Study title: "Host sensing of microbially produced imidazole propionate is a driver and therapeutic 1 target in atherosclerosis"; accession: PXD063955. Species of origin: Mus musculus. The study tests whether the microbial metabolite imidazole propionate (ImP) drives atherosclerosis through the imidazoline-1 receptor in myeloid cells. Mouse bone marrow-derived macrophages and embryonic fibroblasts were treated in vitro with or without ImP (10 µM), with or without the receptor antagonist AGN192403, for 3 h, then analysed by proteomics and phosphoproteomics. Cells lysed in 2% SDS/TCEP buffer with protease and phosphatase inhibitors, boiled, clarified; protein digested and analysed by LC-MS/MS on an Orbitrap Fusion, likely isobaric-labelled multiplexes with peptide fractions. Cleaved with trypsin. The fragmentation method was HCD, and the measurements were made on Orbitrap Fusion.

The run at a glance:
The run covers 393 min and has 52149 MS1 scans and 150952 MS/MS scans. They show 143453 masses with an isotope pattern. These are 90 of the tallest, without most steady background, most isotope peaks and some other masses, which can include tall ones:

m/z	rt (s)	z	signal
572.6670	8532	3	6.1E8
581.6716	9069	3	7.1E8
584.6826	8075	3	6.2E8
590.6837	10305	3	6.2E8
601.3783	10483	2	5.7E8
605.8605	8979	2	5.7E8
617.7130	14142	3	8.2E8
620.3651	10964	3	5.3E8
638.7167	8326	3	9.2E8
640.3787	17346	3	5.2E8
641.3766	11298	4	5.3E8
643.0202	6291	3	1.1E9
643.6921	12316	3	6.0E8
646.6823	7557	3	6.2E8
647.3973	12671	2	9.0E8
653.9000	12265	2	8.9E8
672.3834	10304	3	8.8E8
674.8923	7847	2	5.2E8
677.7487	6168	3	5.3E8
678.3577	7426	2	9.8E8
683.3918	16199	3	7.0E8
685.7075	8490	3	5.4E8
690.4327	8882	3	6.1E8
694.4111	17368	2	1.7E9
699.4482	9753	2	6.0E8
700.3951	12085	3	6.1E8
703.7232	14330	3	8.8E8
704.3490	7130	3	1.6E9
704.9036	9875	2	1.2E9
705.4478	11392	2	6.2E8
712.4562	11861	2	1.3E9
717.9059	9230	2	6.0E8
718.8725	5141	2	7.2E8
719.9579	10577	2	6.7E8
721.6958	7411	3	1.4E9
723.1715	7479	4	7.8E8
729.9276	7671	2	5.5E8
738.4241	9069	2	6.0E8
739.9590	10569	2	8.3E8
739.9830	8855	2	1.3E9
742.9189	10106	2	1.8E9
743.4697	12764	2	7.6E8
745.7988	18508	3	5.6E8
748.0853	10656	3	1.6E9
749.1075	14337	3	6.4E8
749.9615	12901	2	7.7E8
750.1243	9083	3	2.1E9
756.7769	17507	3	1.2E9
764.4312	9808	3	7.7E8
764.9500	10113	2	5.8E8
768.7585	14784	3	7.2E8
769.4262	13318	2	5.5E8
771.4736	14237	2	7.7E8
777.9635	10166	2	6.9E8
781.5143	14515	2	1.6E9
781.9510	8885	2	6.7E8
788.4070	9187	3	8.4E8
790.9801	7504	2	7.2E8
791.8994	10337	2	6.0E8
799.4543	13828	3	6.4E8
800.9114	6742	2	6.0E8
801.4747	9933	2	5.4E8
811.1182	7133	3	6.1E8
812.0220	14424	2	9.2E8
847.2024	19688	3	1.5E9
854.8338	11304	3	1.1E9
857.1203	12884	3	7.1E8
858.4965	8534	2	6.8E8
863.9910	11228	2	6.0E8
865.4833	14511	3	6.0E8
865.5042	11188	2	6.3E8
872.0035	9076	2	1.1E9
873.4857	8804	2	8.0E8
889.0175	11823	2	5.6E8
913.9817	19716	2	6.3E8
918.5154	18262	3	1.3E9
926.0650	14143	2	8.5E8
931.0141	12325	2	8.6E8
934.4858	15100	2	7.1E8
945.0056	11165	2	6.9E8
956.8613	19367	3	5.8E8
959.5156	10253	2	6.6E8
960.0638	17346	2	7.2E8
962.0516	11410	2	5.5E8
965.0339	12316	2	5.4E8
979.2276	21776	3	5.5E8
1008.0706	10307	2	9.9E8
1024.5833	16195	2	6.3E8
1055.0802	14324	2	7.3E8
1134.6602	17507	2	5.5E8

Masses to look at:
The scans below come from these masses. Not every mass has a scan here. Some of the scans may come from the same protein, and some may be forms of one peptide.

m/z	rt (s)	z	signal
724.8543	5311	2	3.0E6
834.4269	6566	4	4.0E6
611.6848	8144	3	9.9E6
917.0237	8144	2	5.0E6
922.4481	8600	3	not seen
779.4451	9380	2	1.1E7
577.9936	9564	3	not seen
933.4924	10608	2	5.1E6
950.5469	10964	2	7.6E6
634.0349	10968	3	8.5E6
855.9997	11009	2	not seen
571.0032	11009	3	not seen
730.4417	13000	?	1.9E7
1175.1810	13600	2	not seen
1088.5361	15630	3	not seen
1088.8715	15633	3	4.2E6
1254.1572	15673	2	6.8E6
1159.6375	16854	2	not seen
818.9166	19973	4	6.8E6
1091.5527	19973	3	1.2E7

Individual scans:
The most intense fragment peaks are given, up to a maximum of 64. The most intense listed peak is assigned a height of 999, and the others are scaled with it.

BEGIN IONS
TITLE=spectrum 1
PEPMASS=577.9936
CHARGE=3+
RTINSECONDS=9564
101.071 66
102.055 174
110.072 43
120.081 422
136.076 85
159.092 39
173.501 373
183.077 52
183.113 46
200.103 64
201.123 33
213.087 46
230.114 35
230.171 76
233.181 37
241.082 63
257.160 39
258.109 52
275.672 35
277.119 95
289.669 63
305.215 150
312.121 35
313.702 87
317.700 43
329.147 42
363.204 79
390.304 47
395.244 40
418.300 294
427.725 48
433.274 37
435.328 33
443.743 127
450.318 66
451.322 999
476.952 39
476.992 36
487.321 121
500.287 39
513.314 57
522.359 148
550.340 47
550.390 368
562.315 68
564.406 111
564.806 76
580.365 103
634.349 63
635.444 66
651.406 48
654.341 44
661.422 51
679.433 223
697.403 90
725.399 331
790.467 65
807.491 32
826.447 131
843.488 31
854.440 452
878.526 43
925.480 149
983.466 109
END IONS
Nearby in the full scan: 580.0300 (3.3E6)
Call: [TMTpro]-LC[Carbamidomethyl]FEAQEVK[TMTpro], firm
Source protein: Histone-lysine N-methyltransferase NSD2 (Nsd2, Q8BVE8)
Peak labels: 101.071 (Q immonium); 102.055 (E immonium); 120.081 (F immonium); 200.103 (int(AQ)); 230.114 (int(QE-28)); 258.109 (int(QE)); 277.119 (int(FE)); 305.215 (intact tag); 329.147 (int(EAQ)); 390.304 (a1); 395.244 (y4-18^2); 418.300 (b1); 451.322 (y1); 550.340 (a2); 550.390 (y2); 661.422 (y3-18); 679.433 (y3); 697.403 (a3); 725.399 (b3); 790.467 (y4-17); 807.491 (y4); 826.447 (a4); 854.440 (b4); 878.526 (y5); 925.480 (b5)

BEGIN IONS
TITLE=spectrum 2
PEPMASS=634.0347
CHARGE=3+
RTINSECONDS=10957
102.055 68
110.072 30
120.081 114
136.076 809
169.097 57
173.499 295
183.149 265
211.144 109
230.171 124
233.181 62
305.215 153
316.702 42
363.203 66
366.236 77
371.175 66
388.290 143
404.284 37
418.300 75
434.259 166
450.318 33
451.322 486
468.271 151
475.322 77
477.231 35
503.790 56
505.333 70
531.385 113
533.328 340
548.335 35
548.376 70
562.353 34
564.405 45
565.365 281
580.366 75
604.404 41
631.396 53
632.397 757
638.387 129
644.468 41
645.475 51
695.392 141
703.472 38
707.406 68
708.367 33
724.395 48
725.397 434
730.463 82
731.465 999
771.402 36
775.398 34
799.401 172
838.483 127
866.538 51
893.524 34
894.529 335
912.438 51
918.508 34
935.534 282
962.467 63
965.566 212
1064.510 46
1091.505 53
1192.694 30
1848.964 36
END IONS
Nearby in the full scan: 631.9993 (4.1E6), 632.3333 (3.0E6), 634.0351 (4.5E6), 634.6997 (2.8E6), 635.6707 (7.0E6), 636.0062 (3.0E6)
Call: [TMTpro]-EVVVYAPLC[Carbamidomethyl]NK[TMTpro], firm
Source protein: Lymphocyte-specific helicase (Hells, Q60848)
Peak labels: 102.055 (E immonium); 136.076 (Y immonium); 169.097 (int(AP)); 183.149 (int(PL-28)); 211.144 (int(PL)); 305.215 (intact tag); 363.203 (y3^2); 371.175 (int(PLC[Carbamidomethyl])); 434.259 (b1); 451.322 (y1); 468.271 (y5^2); 503.790 (y6^2); 505.333 (a2); 533.328 (b2); 548.335 (y2-17); 565.365 (y2); 604.404 (a3); 632.397 (b3); 703.472 (a4); 708.367 (y3-17); 725.397 (y3); 731.465 (b4); 838.483 (y4); 866.538 (a5); 894.529 (b5); 918.508 (y5-17); 935.534 (y5); 965.566 (b6)

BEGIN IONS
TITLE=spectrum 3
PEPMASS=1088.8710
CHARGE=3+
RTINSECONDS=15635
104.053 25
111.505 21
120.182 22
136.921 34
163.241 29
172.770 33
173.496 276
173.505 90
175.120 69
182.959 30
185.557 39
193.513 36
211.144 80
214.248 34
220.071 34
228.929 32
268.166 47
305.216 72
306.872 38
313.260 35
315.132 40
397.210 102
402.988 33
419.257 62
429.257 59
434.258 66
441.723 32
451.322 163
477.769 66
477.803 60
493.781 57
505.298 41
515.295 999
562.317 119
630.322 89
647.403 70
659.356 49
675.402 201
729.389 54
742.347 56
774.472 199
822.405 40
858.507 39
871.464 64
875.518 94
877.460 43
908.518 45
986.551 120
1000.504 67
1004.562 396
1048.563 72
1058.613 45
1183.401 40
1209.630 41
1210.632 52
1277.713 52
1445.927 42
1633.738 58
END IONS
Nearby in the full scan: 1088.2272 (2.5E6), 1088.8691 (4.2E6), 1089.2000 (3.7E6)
Call: [TMTpro]-EAGIVTEPLGEMVDSSGASEEAAVDPGSVR picked at isotope +1, good
Source protein: Histone-lysine N-methyltransferase NSD2 (Nsd2, Q8BVE8)
Peak labels: 104.053 (M immonium); 175.120 (y1); 211.144 (int(PL)); 268.166 (int(PLG)); 305.216 (intact tag); 397.210 (int(EPLG)); 434.258 (b1); 505.298 (b2); 515.295 (y5); 562.317 (b3); 630.322 (y6); 647.403 (a4); 675.402 (b4); 729.389 (y7); 774.472 (b5); 871.464 (y9); 875.518 (b6); 986.551 (b7-18); 1000.504 (y10); 1004.562 (b7); 1633.738 (y17)

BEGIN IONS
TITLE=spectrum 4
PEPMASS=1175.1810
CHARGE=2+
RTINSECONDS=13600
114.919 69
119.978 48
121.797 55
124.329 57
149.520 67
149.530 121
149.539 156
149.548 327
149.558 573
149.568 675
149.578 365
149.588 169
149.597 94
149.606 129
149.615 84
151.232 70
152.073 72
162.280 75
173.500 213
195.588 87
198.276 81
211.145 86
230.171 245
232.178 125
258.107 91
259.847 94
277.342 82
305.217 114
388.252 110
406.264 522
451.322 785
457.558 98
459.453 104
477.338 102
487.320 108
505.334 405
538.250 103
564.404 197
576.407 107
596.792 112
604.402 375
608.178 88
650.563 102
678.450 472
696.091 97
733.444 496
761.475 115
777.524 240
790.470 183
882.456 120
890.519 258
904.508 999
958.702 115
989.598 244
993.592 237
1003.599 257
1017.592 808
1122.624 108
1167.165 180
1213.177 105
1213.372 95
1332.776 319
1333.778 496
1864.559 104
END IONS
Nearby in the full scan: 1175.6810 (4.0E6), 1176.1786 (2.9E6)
Call: [TMTpro]-TVVEGNIPIESEVNLK[TMTpro], firm
Source protein: Lymphocyte-specific helicase (Hells, Q60848)
Peak labels: 211.145 (int(IP)); 305.217 (intact tag); 406.264 (b1); 451.322 (y1); 477.338 (a2); 487.320 (b2-18); 505.334 (b2); 564.404 (y2); 576.407 (a3); 604.402 (b3); 678.450 (y3); 733.444 (b4); 777.524 (y4); 790.470 (b5); 904.508 (b6); 989.598 (a7); 993.592 (y6); 1017.592 (b7); 1122.624 (y7); 1332.776 (y9); 1333.778 (y9+i)

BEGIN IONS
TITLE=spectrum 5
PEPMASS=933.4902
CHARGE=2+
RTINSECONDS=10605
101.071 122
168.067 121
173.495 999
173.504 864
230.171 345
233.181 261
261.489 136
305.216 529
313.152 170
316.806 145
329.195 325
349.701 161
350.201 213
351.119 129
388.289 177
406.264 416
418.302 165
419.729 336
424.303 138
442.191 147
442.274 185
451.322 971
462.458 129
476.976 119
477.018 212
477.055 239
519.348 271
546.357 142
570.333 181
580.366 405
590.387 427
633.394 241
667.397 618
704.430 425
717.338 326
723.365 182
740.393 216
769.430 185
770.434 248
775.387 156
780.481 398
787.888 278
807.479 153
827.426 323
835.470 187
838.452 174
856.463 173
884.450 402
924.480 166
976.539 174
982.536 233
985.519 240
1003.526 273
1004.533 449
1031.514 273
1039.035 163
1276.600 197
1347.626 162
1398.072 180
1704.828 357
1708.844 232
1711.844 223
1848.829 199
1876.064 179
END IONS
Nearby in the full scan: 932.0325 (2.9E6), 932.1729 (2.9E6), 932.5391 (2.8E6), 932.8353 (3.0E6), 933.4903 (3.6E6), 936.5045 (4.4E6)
Call: [TMTpro]-TIANMFGSC[Carbamidomethyl]EK[TMTpro], firm
Source protein: Lymphocyte-specific helicase (Hells, Q60848)
Peak labels: 305.216 (intact tag); 406.264 (b1); 451.322 (y1); 519.348 (b2); 580.366 (y2); 590.387 (b3); 704.430 (b4); 723.365 (y3-17); 740.393 (y3); 807.479 (a5); 827.426 (y4); 835.470 (b5); 884.450 (y5); 924.480 (precursor-18^2); 982.536 (b6); 1031.514 (y6); 1276.600 (y8); 1347.626 (y9)
Apparently also in the isolation window: [TMTpro]-HQQASFPSQEELQTVISEK[TMTpro]/3 at m/z 932.17, with 570.333 (b2); 667.397 (y3); 769.430 (b4); 780.481 (y4); 856.463 (b5); 1003.526 (b6)

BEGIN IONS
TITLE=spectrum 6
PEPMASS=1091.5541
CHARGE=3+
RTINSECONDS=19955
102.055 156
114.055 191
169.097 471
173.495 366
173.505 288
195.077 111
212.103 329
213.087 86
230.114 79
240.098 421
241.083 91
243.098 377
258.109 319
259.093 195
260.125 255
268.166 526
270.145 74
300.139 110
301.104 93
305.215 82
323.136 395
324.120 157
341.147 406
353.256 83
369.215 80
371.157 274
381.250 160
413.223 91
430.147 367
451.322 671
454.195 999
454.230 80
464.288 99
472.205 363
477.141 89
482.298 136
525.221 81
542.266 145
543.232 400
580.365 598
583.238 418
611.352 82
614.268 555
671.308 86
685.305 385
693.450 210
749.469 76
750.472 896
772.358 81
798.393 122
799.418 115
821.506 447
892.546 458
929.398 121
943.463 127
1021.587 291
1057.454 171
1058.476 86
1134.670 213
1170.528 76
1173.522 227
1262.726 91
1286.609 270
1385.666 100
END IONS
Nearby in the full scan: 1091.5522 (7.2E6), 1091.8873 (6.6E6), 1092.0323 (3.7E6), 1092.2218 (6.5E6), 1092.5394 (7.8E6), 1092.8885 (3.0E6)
Call: [Acetyl]-AEQTEPAVITPAMLEEEEQLEAAGLEK[TMTpro], firm
Source protein: Lymphocyte-specific helicase (Hells, Q60848)
Peak labels: 102.055 (E immonium); 114.055 (b1); 169.097 (int(PA)); 212.103 (int(QT-18)); 230.114 (int(QT)); 240.098 (int(EQ-18)); 241.083 (int(EE-18)); 243.098 (b2); 258.109 (int(EQ)); 259.093 (int(EE)); 268.166 (int(PAV)); 270.145 (int(TPA)); 300.139 (int(PAM)); 305.215 (intact tag); 371.157 (b3); 381.250 (int(PAVI)); 413.223 (int(PAML)); 451.322 (y1); 454.195 (b4-18); 472.205 (b4); 482.298 (int(PAVIT)); 542.266 (int(PAMLE)); 580.365 (y2); 583.238 (b5-18); 671.308 (int(PAMLEE)); 693.450 (y3); 750.472 (y4); 821.506 (y5); 892.546 (y6); 1021.587 (y7); 1134.670 (y8); 1262.726 (y9)

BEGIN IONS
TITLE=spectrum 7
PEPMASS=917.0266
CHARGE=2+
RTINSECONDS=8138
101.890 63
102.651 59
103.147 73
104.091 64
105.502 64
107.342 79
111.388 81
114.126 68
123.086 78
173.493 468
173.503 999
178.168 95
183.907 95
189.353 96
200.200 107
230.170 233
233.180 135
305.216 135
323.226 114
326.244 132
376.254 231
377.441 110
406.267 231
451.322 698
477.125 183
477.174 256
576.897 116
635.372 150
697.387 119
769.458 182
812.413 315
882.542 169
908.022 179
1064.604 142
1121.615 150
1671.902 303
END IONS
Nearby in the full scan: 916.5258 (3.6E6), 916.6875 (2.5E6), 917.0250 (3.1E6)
Call: [TMTpro]-ASATASSALGFNK[TMTpro], firm
Source protein: Histone-lysine N-methyltransferase NSD2 (Nsd2, Q8BVE8)
Peak labels: 305.216 (intact tag); 376.254 (b1); 451.322 (y1); 635.372 (b4); 769.458 (y4); 882.542 (y5); 908.022 (precursor-18^2); 1064.604 (b9); 1121.615 (b10)

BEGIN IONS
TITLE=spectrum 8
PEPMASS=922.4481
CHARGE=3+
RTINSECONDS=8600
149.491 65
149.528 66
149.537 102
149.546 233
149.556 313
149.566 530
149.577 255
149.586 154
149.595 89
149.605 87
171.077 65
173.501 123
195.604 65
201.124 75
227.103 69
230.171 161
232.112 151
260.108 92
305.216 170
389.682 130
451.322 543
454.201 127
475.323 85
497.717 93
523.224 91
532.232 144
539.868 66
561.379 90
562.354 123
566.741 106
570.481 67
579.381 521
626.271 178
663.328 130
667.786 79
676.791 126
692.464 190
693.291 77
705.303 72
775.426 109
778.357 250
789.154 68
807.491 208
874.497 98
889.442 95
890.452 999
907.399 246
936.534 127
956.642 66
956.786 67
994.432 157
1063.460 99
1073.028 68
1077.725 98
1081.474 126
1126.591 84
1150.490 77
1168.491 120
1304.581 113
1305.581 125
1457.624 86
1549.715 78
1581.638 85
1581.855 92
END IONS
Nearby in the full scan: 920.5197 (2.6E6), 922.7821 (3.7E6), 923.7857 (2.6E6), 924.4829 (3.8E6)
Call: [TMTpro]-DNEDESSSTTSLC[Carbamidomethyl]VEDIQK[TMTpro], firm
Source protein: Lymphocyte-specific helicase (Hells, Q60848)
Peak labels: 305.216 (intact tag); 451.322 (y1); 562.354 (y2-17); 579.381 (y2); 663.328 (b3); 692.464 (y3); 778.357 (b4); 807.491 (y4); 907.399 (b5); 936.534 (y5); 994.432 (b6); 1063.460 (b7-18); 1081.474 (b7); 1150.490 (b8-18); 1168.491 (b8); 1457.624 (b11)

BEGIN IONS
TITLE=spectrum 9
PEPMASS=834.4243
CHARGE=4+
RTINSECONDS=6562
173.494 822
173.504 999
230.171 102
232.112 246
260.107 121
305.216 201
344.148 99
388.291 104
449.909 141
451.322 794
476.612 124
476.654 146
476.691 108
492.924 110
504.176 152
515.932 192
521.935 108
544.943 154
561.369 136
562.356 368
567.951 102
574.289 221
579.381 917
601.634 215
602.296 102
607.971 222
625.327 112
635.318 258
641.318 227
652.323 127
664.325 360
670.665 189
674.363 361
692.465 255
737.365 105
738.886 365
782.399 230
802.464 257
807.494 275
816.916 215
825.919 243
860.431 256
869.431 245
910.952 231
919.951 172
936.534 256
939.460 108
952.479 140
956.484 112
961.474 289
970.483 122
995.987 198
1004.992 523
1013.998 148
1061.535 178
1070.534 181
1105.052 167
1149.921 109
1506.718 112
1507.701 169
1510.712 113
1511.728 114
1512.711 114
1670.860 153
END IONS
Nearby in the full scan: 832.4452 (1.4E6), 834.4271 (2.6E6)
Relative to scan 8, this peptide measures about 569.35 Da heavier. Shared peaks include scan 8's y1, y2, y3, y4 and y5.
Call: [TMTpro]-HK[TMTpro]DNEDESSSTTSLC[Carbamidomethyl]VEDIQK[TMTpro], good
Source protein: Lymphocyte-specific helicase (Hells, Q60848)
Peak labels: 232.112 (int(C[Carbamidomethyl]V-28)); 260.107 (int(C[Carbamidomethyl]V)); 305.216 (intact tag); 344.148 (int(VED)); 449.909 (b6^3); 451.322 (y1); 492.924 (b7^3); 504.176 (int(C[Carbamidomethyl]VED)); 521.935 (b8^3); 561.369 (y2-18); 562.356 (y2-17); 579.381 (y2); 674.363 (b6^2); 692.465 (y3); 738.886 (b7^2); 782.399 (b8^2); 807.494 (y4); 816.916 (b9-18^2); 825.919 (b9^2); 860.431 (b10-18^2); 869.431 (b10^2); 910.952 (b11-18^2); 919.951 (b11^2); 936.534 (y5); 961.474 (b12-18^2); 970.483 (b12^2); 1004.992 (b13-18^2); 1013.998 (b13^2); 1061.535 (b14-18^2); 1070.534 (b14^2)

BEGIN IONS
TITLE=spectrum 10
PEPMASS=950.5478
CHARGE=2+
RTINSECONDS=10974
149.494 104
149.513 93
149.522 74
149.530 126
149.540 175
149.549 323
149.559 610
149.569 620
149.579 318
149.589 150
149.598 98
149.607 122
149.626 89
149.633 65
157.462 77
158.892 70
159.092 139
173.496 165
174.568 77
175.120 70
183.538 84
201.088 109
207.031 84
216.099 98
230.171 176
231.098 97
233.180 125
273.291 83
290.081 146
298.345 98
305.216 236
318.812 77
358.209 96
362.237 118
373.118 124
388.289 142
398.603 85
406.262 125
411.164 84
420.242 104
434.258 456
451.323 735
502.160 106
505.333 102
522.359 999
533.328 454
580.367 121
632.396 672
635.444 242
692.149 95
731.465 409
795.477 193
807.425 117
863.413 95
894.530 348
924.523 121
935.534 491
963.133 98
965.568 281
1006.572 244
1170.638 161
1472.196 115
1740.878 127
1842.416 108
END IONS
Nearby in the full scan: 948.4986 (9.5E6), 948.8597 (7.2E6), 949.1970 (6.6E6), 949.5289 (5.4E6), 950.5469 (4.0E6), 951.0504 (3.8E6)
Same neutral mass as scan 2, in a different charge state and at about the same time. Recurring here: that scan's b1, b2, b3, b4, b5, b6, y1 and y5.
Call: [TMTpro]-EVVVYAPLC[Carbamidomethyl]NK[TMTpro], firm
Source protein: Lymphocyte-specific helicase (Hells, Q60848)
Peak labels: 305.216 (intact tag); 406.262 (a1); 434.258 (b1); 451.323 (y1); 505.333 (a2); 533.328 (b2); 632.396 (b3); 731.465 (b4); 894.530 (b5); 935.534 (y5); 965.568 (b6); 1006.572 (y6)

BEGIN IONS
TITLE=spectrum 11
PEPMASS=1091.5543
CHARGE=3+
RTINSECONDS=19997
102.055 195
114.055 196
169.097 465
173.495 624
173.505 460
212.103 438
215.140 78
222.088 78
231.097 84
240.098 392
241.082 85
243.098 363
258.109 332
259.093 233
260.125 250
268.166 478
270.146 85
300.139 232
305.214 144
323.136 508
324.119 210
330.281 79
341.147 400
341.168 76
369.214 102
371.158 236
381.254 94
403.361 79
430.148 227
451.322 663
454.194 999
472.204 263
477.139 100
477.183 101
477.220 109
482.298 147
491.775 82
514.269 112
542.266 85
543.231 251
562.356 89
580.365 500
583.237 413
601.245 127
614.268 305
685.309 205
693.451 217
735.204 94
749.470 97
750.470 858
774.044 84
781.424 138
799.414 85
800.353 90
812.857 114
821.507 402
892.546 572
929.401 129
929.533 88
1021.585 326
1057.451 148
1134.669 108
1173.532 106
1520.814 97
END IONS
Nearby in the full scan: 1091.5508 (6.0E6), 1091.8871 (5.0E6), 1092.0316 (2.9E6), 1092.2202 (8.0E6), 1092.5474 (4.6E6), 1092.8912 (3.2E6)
The same precursor as scan 6. Recurring here: scan 6's y1, y2, y3, y4, y5, y6, y7 and y8.
Call: [Acetyl]-AEQTEPAVITPAMLEEEEQLEAAGLEK[TMTpro], firm
Source protein: Lymphocyte-specific helicase (Hells, Q60848)
Peak labels: 102.055 (E immonium); 114.055 (b1); 169.097 (int(PA)); 215.140 (int(IT)); 231.097 (int(TE)); 240.098 (int(EQ-18)); 241.082 (int(EE-18)); 243.098 (b2); 258.109 (int(EQ)); 259.093 (int(EE)); 268.166 (int(PAV)); 270.146 (int(TPA)); 300.139 (int(PAM)); 305.214 (intact tag); 371.158 (b3); 381.254 (int(PAVI)); 451.322 (y1); 454.194 (b4-18); 472.204 (b4); 482.298 (int(PAVIT)); 542.266 (int(PAMLE)); 562.356 (y2-18); 580.365 (y2); 583.237 (b5-18); 601.245 (b5); 693.451 (y3); 750.470 (y4); 821.507 (y5); 892.546 (y6); 1021.585 (y7); 1134.669 (y8); 1520.814 (y11)

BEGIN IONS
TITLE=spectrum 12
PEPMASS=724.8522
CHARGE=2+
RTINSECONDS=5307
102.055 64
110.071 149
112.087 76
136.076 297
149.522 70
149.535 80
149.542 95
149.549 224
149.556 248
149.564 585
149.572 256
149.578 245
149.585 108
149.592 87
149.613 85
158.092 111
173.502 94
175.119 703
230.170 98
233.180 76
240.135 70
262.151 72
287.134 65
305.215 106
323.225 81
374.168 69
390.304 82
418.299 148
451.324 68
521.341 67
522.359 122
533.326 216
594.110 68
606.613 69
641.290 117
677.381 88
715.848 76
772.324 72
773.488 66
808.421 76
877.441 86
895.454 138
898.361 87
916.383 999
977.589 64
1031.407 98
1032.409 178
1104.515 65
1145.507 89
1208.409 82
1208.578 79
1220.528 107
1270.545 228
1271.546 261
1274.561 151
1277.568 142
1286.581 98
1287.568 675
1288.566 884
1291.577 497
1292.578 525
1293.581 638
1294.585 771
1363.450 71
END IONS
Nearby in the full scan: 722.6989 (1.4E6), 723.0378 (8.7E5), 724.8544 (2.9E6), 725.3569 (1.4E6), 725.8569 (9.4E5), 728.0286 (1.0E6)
Call: [TMTpro]-LDGSMSYSER, firm
Source protein: Lymphocyte-specific helicase (Hells, Q60848)
Peak labels: 102.055 (E immonium); 112.087 (R-17 immonium); 136.076 (Y immonium); 158.092 (y1-17); 175.119 (y1); 287.134 (y2-17); 305.215 (intact tag); 374.168 (y3-17); 390.304 (a1); 418.299 (b1); 533.326 (b2); 641.290 (y5); 677.381 (b4); 715.848 (precursor-18^2); 772.324 (y6); 808.421 (b5); 877.441 (b6-18); 895.454 (b6); 916.383 (y8); 1031.407 (y9)

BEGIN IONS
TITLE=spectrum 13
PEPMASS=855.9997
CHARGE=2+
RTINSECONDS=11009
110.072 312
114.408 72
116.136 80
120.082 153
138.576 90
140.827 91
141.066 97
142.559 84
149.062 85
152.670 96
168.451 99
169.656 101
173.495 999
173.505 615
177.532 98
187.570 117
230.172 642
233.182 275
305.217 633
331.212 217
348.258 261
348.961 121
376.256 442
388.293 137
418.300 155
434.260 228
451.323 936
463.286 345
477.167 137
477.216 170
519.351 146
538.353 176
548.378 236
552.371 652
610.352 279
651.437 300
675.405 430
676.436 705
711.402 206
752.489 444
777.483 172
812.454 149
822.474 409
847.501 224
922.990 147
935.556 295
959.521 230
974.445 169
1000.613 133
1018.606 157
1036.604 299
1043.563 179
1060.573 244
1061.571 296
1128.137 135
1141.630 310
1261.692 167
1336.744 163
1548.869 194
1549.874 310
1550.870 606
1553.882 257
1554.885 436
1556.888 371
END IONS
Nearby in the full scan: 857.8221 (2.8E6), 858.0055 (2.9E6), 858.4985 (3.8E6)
Call: [TMTpro]-ASFTTFTVTK[TMTpro], firm
Source protein: Caveolin-1 (Cav1, P49817)
Peak labels: 120.082 (F immonium); 305.217 (intact tag); 348.258 (a1); 376.256 (b1); 451.323 (y1); 463.286 (b2); 552.371 (y2); 610.352 (b3); 651.437 (y3); 711.402 (b4); 752.489 (y4); 812.454 (b5); 847.501 (precursor-17^2); 959.521 (b6); 1000.613 (y6); 1060.573 (b7); 1061.571 (b7+i); 1141.630 (b8-18)

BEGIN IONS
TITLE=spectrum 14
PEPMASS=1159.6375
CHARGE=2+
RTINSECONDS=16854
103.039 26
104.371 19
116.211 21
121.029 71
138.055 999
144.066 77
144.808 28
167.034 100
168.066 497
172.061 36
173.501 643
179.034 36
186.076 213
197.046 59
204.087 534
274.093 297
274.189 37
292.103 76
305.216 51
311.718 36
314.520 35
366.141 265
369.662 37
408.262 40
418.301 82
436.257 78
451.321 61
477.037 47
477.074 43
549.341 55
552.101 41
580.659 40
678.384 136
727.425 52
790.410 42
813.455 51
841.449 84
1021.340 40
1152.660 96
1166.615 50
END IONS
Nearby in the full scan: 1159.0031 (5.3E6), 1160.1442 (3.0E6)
Call: [TMTpro]-MIEYPIDPVTQEFK[TMTpro], good
Source protein: Lymphocyte-specific helicase (Hells, Q60848)
Peak labels: 305.216 (intact tag); 408.262 (a1); 436.257 (b1); 451.321 (y1); 549.341 (b2); 678.384 (b3); 813.455 (a4); 841.449 (b4); 1152.660 (y7); 1166.615 (b7)

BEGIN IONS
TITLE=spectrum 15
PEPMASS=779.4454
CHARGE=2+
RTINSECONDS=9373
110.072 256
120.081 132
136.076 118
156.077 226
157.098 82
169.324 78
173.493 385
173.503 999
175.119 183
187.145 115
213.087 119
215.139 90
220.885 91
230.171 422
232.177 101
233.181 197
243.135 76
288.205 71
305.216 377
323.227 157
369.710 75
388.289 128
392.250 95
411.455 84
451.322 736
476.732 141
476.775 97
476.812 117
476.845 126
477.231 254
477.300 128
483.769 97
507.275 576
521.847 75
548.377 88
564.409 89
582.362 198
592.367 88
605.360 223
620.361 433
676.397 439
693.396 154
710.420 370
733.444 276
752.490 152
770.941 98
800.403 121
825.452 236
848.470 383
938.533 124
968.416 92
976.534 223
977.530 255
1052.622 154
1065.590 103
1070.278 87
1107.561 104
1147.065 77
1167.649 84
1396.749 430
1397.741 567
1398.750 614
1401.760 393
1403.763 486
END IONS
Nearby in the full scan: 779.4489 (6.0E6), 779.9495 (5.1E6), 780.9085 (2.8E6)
Call: [TMTpro]-SDLIDQMK[TMTpro], firm
Source protein: Lymphocyte-specific helicase (Hells, Q60848)
Peak labels: 305.216 (intact tag); 392.250 (b1); 451.322 (y1); 507.275 (b2); 582.362 (y2); 592.367 (a3); 620.361 (b3); 693.396 (y3-17); 710.420 (y3); 733.444 (b4); 770.941 (precursor-17^2); 825.452 (y4); 848.470 (b5); 938.533 (y5); 976.534 (b6); 977.530 (b6+i); 1107.561 (b7)

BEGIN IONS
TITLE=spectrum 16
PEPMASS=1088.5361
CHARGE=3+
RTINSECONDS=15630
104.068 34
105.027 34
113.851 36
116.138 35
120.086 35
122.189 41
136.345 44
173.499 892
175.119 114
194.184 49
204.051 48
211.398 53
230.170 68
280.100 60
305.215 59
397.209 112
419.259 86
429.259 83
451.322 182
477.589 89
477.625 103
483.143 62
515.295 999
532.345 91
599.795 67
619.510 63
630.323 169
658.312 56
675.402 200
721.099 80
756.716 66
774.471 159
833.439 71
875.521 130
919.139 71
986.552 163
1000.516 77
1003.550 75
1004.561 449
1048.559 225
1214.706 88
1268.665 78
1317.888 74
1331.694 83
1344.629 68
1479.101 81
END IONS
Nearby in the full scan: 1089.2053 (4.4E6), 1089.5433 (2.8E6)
Call: [TMTpro]-EAGIVTEPLGEMVDSSGASEEAAVDPGSVR, good
Source protein: Histone-lysine N-methyltransferase NSD2 (Nsd2, Q8BVE8)
Peak labels: 175.119 (y1); 305.215 (intact tag); 397.209 (int(EPLG)); 515.295 (y5); 599.795 (y12-18^2); 630.323 (y6); 675.402 (b4); 774.471 (b5); 875.521 (b6); 986.552 (b7-18); 1000.516 (y10); 1004.561 (b7); 1214.706 (b9)

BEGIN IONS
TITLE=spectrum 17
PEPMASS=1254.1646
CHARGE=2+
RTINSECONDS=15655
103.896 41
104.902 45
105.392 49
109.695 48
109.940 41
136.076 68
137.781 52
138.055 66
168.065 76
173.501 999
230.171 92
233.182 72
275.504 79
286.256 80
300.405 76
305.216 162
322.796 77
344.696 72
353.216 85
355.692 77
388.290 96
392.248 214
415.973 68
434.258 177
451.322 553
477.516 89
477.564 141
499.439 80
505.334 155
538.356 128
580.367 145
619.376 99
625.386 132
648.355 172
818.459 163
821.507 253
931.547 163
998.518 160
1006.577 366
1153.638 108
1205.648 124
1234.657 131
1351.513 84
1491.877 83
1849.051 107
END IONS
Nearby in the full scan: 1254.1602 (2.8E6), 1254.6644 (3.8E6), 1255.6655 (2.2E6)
Call: [TMTpro]-SINYSELDQFPSELEK[TMTpro], firm
Source protein: Lymphocyte-specific helicase (Hells, Q60848)
Peak labels: 136.076 (Y immonium); 305.216 (intact tag); 392.248 (b1); 451.322 (y1); 505.334 (b2); 580.367 (y2); 619.376 (b3); 998.518 (b6); 1006.577 (y6); 1153.638 (y7)

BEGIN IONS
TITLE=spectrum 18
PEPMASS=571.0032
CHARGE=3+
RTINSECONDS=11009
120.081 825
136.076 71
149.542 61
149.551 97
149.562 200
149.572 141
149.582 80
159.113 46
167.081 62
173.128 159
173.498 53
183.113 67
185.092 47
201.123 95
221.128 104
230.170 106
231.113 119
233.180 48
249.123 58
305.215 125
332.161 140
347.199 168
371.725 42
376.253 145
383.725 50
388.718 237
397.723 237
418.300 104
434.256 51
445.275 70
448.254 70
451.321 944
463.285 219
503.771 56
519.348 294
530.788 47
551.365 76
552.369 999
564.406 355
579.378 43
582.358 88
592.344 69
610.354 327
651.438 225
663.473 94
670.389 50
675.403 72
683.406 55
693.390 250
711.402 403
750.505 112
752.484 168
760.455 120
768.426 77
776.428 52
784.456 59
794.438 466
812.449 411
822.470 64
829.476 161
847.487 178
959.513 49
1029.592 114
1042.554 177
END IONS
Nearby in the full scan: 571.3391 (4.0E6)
Same neutral mass as scan 13, at another charge and at about the same time. Shared peaks include scan 13's b3, b4, b5, b6, y1, y2, y3 and y4.
Call: [TMTpro]-ASFTTFTVTK[TMTpro], firm
Source protein: Caveolin-1 (Cav1, P49817)
Peak labels: 120.081 (F immonium); 173.128 (int(TV-28)); 183.113 (int(TV-18)); 201.123 (int(TV)); 221.128 (int(FT-28)); 231.113 (int(FT-18)); 249.123 (int(FT)); 305.215 (intact tag); 376.253 (b1); 445.275 (b2-18); 451.321 (y1); 463.285 (b2); 552.369 (y2); 582.358 (a3); 592.344 (b3-18); 610.354 (b3); 651.438 (y3); 683.406 (a4); 693.390 (b4-18); 711.402 (b4); 752.484 (y4); 784.456 (a5); 794.438 (b5-18); 812.449 (b5); 959.513 (b6); 1042.554 (b7-18)

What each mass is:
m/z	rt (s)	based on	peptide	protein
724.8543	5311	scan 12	[TMTpro]-LDGSMSYSER	Hells
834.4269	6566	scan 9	[TMTpro]-HK[TMTpro]DNEDESSSTTSLC[Carbamidomethyl]VEDIQK[TMTpro]	Hells
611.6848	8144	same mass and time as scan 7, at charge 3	[TMTpro]-ASATASSALGFNK[TMTpro]	Nsd2
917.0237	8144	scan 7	[TMTpro]-ASATASSALGFNK[TMTpro]	Nsd2
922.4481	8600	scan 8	[TMTpro]-DNEDESSSTTSLC[Carbamidomethyl]VEDIQK[TMTpro]	Hells
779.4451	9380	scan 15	[TMTpro]-SDLIDQMK[TMTpro]	Hells
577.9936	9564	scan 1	[TMTpro]-LC[Carbamidomethyl]FEAQEVK[TMTpro]	Nsd2
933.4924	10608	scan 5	[TMTpro]-TIANMFGSC[Carbamidomethyl]EK[TMTpro]	Hells
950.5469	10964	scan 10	[TMTpro]-EVVVYAPLC[Carbamidomethyl]NK[TMTpro]	Hells
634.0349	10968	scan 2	[TMTpro]-EVVVYAPLC[Carbamidomethyl]NK[TMTpro]	Hells
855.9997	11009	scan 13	[TMTpro]-ASFTTFTVTK[TMTpro]	Cav1
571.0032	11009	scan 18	[TMTpro]-ASFTTFTVTK[TMTpro]	Cav1
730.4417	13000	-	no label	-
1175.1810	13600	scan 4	[TMTpro]-TVVEGNIPIESEVNLK[TMTpro]	Hells
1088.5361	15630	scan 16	[TMTpro]-EAGIVTEPLGEMVDSSGASEEAAVDPGSVR	Nsd2
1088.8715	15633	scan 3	[TMTpro]-EAGIVTEPLGEMVDSSGASEEAAVDPGSVR picked at isotope +1	Nsd2
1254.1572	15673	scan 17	[TMTpro]-SINYSELDQFPSELEK[TMTpro]	Hells
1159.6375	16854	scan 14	[TMTpro]-MIEYPIDPVTQEFK[TMTpro]	Hells
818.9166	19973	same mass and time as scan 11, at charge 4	[Acetyl]-AEQTEPAVITPAMLEEEEQLEAAGLEK[TMTpro]	Hells
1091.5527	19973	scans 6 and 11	[Acetyl]-AEQTEPAVITPAMLEEEEQLEAAGLEK[TMTpro]	Hells

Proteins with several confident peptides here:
- Scans 1, 3, 7 and 16: 3 peptides of Histone-lysine N-methyltransferase NSD2 (Nsd2, Q8BVE8). These scans cover residues 98-106, 362-391 and 603-615 of its 1365 residues.
- Scans 2, 4, 5, 6, 8, 9, 10, 11, 12, 14, 15 and 17: 10 peptides of Lymphocyte-specific helicase (Hells, Q60848). These scans cover residues 2-28, 138-158, 448-458, 470-480, 498-513, 527-542, 559-572, 628-637 and 787-794 of its 821 residues.